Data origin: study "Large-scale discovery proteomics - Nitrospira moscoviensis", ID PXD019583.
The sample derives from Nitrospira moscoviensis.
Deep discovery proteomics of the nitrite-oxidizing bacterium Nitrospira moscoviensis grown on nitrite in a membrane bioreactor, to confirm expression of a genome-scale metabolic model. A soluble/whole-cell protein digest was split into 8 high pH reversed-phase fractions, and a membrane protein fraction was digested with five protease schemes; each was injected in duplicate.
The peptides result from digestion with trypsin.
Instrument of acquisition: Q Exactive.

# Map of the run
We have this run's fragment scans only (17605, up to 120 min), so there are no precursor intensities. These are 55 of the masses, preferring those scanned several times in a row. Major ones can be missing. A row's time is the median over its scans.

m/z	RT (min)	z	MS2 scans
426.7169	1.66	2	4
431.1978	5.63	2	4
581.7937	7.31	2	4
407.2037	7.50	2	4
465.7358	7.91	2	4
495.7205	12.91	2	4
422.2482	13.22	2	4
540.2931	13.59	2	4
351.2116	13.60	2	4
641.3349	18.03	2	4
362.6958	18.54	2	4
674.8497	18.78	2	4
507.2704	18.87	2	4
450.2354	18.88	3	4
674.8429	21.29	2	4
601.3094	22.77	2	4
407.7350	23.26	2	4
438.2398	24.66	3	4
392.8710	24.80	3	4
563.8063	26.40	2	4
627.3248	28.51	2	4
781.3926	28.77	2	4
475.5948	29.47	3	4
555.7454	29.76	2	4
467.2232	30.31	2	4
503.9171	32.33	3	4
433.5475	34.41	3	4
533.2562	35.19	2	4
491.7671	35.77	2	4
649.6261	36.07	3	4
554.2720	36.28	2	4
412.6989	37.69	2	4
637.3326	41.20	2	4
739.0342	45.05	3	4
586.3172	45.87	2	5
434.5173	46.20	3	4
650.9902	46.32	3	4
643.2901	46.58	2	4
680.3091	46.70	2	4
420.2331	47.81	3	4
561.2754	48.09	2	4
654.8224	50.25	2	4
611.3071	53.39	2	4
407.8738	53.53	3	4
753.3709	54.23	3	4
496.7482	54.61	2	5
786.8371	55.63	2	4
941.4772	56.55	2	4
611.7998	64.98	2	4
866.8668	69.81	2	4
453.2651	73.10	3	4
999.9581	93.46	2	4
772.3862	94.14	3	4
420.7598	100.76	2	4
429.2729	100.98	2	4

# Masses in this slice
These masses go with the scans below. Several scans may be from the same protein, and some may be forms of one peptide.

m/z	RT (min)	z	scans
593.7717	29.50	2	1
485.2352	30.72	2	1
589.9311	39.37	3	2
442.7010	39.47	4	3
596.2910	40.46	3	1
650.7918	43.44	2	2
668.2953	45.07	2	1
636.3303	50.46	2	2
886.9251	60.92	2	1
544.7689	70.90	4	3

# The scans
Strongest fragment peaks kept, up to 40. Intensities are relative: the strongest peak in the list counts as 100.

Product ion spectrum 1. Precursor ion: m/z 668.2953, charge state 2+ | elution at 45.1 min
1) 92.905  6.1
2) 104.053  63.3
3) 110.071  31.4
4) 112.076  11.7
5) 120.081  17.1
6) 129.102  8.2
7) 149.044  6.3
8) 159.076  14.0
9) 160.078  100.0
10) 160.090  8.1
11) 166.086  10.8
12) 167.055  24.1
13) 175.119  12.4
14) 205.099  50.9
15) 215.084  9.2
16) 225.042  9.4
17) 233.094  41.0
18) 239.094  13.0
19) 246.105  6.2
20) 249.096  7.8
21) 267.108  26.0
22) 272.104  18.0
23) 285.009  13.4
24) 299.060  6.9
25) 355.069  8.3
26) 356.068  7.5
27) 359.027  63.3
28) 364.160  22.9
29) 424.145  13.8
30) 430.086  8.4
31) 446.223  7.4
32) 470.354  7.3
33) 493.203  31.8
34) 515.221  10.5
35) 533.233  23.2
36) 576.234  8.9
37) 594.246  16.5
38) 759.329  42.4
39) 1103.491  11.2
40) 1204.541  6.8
Assignments: {"104.05": "imm M", "110.07": "imm H", "120.08": "imm F", "159.08": "internal TG", "166.09": "y1", "205.10": "a2", "215.08": "b2-H2O", "233.09": "b2", "246.11": "internal TGS", "249.10": "internal EH-H2O", "267.11": "internal EH", "272.10": "b3-H2O", "364.16": "internal PEH", "493.20": "internal PEHE", "515.22": "y4-H2O", "533.23": "y4", "594.25": "internal PEHET", "759.33": "y6", "1103.49": "y10", "1204.54": "y11"}
Proposed sequence: MTGSSLPEHETF (90%)
Source protein: Putative Nitrite oxidoreductase, beta subunit (NITMOv2_4533, A0A0K2GJX9)

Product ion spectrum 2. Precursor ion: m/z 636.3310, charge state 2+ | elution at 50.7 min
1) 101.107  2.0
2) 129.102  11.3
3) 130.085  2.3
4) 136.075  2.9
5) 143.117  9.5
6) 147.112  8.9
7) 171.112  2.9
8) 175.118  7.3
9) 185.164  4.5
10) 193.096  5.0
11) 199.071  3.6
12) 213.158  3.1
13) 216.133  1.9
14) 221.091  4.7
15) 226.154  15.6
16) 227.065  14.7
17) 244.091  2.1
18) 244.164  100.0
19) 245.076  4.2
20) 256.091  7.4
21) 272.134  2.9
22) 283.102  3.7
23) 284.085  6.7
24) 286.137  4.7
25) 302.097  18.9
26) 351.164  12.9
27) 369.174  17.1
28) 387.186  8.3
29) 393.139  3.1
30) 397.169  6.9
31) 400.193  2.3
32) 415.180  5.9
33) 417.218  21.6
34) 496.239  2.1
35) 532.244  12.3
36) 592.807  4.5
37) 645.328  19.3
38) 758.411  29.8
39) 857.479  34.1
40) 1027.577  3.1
Assignments: {"143.12": "internal GI-CO", "171.11": "internal GI", "175.12": "y1", "185.16": "internal IV-CO", "213.16": "internal IV", "227.07": "b2-H2O", "244.09": "internal DQ", "245.08": "b2", "272.13": "y2-NH3", "284.09": "b3-H2O", "286.14": "internal DGI", "302.10": "b3", "387.19": "a4", "397.17": "b4-H2O", "400.19": "y3-NH3", "415.18": "b4", "417.22": "y3", "496.24": "b5-H2O", "532.24": "y4", "645.33": "y5", "758.41": "y6", "857.48": "y7", "1027.58": "y9"}
Proposed sequence: EDGIVLIDQNR (99%)
Source protein: Putative Nitrite oxidoreductase, beta subunit (NITMOv2_4533, A0A0K2GJX9)

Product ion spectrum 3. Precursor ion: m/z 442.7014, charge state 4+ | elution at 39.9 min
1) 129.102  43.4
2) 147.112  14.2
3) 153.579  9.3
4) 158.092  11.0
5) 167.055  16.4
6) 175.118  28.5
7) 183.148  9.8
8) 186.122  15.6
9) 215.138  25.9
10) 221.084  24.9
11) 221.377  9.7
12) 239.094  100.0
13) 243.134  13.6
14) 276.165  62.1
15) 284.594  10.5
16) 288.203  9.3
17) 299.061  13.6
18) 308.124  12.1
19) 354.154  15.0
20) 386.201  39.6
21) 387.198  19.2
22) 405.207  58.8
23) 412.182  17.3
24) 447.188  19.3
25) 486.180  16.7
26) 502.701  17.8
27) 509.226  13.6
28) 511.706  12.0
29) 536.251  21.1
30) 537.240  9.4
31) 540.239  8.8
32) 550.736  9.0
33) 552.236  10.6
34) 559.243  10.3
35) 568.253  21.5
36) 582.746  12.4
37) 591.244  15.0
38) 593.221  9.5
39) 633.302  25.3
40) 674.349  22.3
Assignments: {"158.09": "y1-NH3", "175.12": "y1", "215.14": "a2", "243.13": "b2", "276.17": "y2", "387.20": "y3-H2O", "405.21": "y3", "509.23": "y14+++", "536.25": "y4", "537.24": "y10-NH3++", "552.24": "y15+++", "559.24": "b11-H2O++", "568.25": "b11++", "633.30": "y5"}
Proposed sequence: IEGKDPLTGGEPMETR, carrying a calcium ion in place of two protons (+37.947 Da) at an undetermined site (40%); something else (60%)
Source protein: Putative Nitrite oxidoreductase, beta subunit (NITMOv2_4533, A0A0K2GJX9), if the peptide is right

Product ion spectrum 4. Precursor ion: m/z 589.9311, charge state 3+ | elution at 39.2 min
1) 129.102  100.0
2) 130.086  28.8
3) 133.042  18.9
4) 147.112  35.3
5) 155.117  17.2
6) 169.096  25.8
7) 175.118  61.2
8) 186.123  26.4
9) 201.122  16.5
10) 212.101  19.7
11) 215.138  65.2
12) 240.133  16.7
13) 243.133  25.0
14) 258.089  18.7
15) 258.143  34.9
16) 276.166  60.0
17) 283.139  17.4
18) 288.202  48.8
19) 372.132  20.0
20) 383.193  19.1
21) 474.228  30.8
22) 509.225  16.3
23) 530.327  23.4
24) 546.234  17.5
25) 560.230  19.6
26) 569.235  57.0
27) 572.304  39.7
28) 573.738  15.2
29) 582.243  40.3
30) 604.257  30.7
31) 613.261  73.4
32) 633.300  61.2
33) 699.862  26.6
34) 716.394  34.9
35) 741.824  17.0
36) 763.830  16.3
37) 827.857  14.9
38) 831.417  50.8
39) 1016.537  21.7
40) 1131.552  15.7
Assignments: {"175.12": "y1", "215.14": "a2", "243.13": "b2", "276.17": "y2", "509.23": "y14+++", "604.26": "y11-H2O++", "613.26": "y11++", "633.30": "y5", "827.86": "y15++"}
Proposed sequence: IEGKDPLTGGEPMETR plus a calcium ion in place of two protons (+37.947 Da), site not determined (40%); something else (60%)
Source protein: Putative Nitrite oxidoreductase, beta subunit (NITMOv2_4533, A0A0K2GJX9), if the peptide is right

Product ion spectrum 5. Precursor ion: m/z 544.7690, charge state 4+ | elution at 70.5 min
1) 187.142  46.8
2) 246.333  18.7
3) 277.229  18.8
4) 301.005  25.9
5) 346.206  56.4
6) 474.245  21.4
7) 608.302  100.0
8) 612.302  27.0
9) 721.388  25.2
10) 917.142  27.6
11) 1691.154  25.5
Assignments: {"346.21": "y4", "608.30": "y6", "612.30": "b11++", "721.39": "y7"}
Proposed sequence: KHHAPYGVFEGMTIFDAGAK (60%); something else (40%)
Source protein: Putative Nitrite oxidoreductase, beta subunit (NITMOv2_4533, A0A0K2GJX9), if the peptide is right

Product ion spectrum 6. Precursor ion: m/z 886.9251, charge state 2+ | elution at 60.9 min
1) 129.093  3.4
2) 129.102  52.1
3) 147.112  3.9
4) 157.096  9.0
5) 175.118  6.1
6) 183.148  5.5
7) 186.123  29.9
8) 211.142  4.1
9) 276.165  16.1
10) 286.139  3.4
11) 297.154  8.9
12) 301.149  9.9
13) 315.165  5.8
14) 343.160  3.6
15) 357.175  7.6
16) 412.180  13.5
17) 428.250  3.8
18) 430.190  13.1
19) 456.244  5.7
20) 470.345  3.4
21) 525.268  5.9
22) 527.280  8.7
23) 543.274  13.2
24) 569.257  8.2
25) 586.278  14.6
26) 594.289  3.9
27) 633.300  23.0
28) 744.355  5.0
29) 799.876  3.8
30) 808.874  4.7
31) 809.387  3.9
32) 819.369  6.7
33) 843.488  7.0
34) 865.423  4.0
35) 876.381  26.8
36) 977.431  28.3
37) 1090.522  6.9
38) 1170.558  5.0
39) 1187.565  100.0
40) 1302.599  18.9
Assignments: {"129.10": "a1", "157.10": "b1", "175.12": "y1", "183.15": "internal PL-CO", "186.12": "internal GK", "211.14": "internal PL", "276.17": "y2", "286.14": "b2", "301.15": "internal GKD", "315.17": "a3", "343.16": "b3", "430.19": "y8-NH3++", "569.26": "b5-NH3", "586.28": "b5", "594.29": "y11++", "633.30": "y5", "744.36": "y14++", "799.88": "b15++", "808.87": "y15++", "819.37": "y7", "876.38": "y8", "977.43": "y9", "1090.52": "y10", "1170.56": "y11-NH3", "1187.57": "y11", "1302.60": "y12"}
Proposed sequence: (carb)-IEGKDPLTGGEPMETR (90%)
Source protein: Putative Nitrite oxidoreductase, beta subunit (NITMOv2_4533, A0A0K2GJX9)

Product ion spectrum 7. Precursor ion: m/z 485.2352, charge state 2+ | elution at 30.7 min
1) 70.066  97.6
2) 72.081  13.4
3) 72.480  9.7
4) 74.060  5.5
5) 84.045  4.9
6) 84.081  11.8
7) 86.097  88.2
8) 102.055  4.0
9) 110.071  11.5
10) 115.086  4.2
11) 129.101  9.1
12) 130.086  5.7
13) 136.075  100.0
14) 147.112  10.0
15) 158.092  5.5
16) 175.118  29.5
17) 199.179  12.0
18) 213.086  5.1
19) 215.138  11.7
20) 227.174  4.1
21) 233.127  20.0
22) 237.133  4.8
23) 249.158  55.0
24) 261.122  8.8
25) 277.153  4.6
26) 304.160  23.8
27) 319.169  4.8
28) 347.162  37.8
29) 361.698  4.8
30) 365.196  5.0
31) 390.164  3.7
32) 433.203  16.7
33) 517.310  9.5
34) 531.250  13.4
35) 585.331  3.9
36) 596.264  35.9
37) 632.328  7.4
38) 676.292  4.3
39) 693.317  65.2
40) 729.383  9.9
Assignments: {"70.07": "imm P", "84.05": "imm E-H2O", "86.10": "imm L/I", "102.06": "imm E", "136.08": "imm Y", "158.09": "y1-NH3", "175.12": "y1", "233.13": "internal YP-CO", "249.16": "a2", "261.12": "internal YP", "277.15": "b2", "304.16": "y2", "347.16": "y5++", "390.16": "internal PYE", "433.20": "y3", "596.26": "y4", "676.29": "y5-NH3", "693.32": "y5"}
Proposed sequence: LYPYEER (99%)
Source protein: Putative Nitrite oxidoreductase, beta subunit (NITMOv2_4533, A0A0K2GJX9)

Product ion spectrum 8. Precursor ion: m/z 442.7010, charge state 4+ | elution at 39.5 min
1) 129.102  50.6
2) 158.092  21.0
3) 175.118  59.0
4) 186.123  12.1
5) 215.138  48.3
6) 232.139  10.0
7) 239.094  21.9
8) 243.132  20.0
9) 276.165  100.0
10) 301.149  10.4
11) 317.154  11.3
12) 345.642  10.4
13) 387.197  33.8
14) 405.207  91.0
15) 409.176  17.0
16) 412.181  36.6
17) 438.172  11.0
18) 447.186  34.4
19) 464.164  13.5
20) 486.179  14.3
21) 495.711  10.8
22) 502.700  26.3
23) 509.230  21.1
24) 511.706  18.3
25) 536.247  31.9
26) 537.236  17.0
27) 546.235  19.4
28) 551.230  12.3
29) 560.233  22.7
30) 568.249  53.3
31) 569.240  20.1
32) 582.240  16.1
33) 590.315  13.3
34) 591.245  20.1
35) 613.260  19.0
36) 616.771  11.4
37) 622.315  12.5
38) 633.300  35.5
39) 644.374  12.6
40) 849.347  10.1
Assignments: {"158.09": "y1-NH3", "175.12": "y1", "186.12": "internal GK", "215.14": "a2", "243.13": "b2", "276.17": "y2", "301.15": "internal GKD", "317.15": "y5++", "387.20": "y3-H2O", "405.21": "y3", "536.25": "y4", "568.25": "b11++", "613.26": "y11++", "616.77": "b12++", "622.32": "b6-H2O", "633.30": "y5"}
Proposed sequence: IEGKDPLTGGEPMETR, carrying a calcium ion in place of two protons (+37.947 Da) at an undetermined site (40%); something else (60%)
Source protein: Putative Nitrite oxidoreductase, beta subunit (NITMOv2_4533, A0A0K2GJX9), if the peptide is right

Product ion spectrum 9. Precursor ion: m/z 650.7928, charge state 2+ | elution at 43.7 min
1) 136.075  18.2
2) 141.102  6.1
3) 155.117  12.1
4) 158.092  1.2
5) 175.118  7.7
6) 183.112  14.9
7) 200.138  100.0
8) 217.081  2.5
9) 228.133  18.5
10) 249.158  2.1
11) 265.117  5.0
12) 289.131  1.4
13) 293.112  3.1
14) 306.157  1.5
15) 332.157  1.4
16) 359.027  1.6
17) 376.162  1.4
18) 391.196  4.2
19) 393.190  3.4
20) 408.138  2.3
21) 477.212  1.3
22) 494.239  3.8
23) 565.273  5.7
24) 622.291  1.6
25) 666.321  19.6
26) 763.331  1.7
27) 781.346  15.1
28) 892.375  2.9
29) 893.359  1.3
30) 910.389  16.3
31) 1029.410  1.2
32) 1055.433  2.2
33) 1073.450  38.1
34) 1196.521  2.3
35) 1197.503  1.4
Assignments: {"136.08": "imm Y", "158.09": "y1-NH3", "175.12": "y1", "200.14": "a2", "217.08": "internal DT", "228.13": "b2", "265.12": "internal YE-CO", "289.13": "y2-NH3", "293.11": "internal YE", "306.16": "y2", "376.16": "y3-NH3", "391.20": "b3", "393.19": "y3", "408.14": "internal YED", "477.21": "y4-NH3", "494.24": "y4", "565.27": "y5", "666.32": "y6", "763.33": "y7-H2O", "781.35": "y7", "892.38": "y8-H2O", "893.36": "y8-NH3", "910.39": "y8", "1055.43": "y9-H2O", "1073.45": "y9"}
Proposed sequence: NIYEDTATSMR (99%)
Source protein: Putative Nitrite oxidoreductase, beta subunit (NITMOv2_4533, A0A0K2GJX9)

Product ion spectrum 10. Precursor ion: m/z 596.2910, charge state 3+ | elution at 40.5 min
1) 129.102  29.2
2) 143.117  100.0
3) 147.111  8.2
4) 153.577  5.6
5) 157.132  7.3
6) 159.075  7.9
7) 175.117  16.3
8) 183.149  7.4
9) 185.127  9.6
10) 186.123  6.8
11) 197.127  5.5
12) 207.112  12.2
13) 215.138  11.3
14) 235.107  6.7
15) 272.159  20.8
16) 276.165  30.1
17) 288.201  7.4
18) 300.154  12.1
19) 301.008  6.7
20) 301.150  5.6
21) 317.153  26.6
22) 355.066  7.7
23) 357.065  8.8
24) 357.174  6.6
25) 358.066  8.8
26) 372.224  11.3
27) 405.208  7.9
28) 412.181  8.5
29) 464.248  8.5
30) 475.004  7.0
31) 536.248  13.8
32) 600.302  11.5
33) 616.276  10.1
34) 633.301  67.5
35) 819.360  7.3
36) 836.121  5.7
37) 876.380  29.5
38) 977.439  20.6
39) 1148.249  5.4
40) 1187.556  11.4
Against scan 6, this peptide measures about 14.02 Da heavier. Shared peaks include that scan's y1, y2, y5, y7, y8, y9 and y11. Shifted by that mass: that scan's b2 to 300.15, b3 to 357.17, b5 to 600.30.
Assignments: {"143.12": "a1", "159.08": "internal TG", "175.12": "y1", "186.12": "internal GK", "197.13": "internal LT-H2O", "215.14": "internal LT", "272.16": "a2", "276.17": "y2", "300.15": "b2", "301.15": "internal GKD", "317.15": "y5++", "357.17": "b3", "405.21": "y3", "536.25": "y4", "600.30": "b5", "616.28": "y5-NH3", "633.30": "y5", "819.36": "y7", "876.38": "y8", "977.44": "y9", "1187.56": "y11"}
Proposed sequence: (cam)-IEGKDPLTGGEPMETR (70%); something else (30%)
Source protein: Putative Nitrite oxidoreductase, beta subunit (NITMOv2_4533, A0A0K2GJX9), if the peptide is right

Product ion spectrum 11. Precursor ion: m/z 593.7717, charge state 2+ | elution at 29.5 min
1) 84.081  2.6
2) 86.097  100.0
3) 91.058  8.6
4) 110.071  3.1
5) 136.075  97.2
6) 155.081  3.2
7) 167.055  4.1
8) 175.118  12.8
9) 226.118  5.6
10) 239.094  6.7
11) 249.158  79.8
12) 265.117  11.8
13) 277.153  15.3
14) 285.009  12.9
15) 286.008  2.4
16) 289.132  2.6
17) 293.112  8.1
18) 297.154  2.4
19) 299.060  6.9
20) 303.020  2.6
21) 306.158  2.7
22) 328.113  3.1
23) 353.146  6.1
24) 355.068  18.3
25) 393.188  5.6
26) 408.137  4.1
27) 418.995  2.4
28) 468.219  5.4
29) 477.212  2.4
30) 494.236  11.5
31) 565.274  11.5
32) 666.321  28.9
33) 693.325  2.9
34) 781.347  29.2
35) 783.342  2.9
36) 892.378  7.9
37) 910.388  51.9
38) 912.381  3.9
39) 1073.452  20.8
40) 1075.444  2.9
Relative to scan 9, this peptide measures about 114.04 Da lighter. Recurring here: scan 9's y2, y3, y4, y5, y6, y7, y8 and y9. Moved by the same mass: scan 9's b3 to 277.15 (b2 here).
Assignments: {"86.10": "imm L/I", "136.08": "imm Y", "175.12": "y1", "249.16": "a2", "265.12": "internal YE-CO", "277.15": "b2", "289.13": "y2-NH3", "293.11": "internal YE", "306.16": "y2", "393.19": "y3", "408.14": "internal YED", "477.21": "y4-NH3", "494.24": "y4", "565.27": "y5", "666.32": "y6", "781.35": "y7", "892.38": "y8-H2O", "910.39": "y8", "1073.45": "y9"}
Proposed sequence: IYEDTATSMR (99%)
Source protein: Putative Nitrite oxidoreductase, beta subunit (NITMOv2_4533, A0A0K2GJX9)

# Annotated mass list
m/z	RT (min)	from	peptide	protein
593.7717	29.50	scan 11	IYEDTATSMR	Putative Nitrite oxidoreductase, beta subunit (A0A0K2GJX9)
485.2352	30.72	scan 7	LYPYEER	Putative Nitrite oxidoreductase, beta subunit (A0A0K2GJX9)
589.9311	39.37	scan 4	IEGKDPLTGGEPMETR and a calcium ion in place of two protons (+37.947 Da), position not fixed by the fragments (only a guess)	Putative Nitrite oxidoreductase, beta subunit (A0A0K2GJX9), if the peptide is right
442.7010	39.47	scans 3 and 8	IEGKDPLTGGEPMETR plus a calcium ion in place of two protons (+37.947 Da), site not determined (only a guess)	Putative Nitrite oxidoreductase, beta subunit (A0A0K2GJX9), if the peptide is right
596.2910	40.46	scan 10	(cam)-IEGKDPLTGGEPMETR (uncertain)	Putative Nitrite oxidoreductase, beta subunit (A0A0K2GJX9), if the peptide is right
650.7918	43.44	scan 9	NIYEDTATSMR	Putative Nitrite oxidoreductase, beta subunit (A0A0K2GJX9)
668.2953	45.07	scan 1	MTGSSLPEHETF	Putative Nitrite oxidoreductase, beta subunit (A0A0K2GJX9)
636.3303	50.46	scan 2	EDGIVLIDQNR	Putative Nitrite oxidoreductase, beta subunit (A0A0K2GJX9)
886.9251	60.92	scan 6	(carb)-IEGKDPLTGGEPMETR	Putative Nitrite oxidoreductase, beta subunit (A0A0K2GJX9)
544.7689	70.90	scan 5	KHHAPYGVFEGMTIFDAGAK (uncertain)	Putative Nitrite oxidoreductase, beta subunit (A0A0K2GJX9), if the peptide is right

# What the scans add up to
- Scans 1, 2, 6, 7, 9 and 11: 6 peptides of Putative Nitrite oxidoreductase, beta subunit (NITMOv2_4533, A0A0K2GJX9). These scans cover residues 14-20, 138-148, 167-178, 208-218 and 253-268 of its 429 residues. Scans 3, 4, 5, 8 and 10 may belong here too.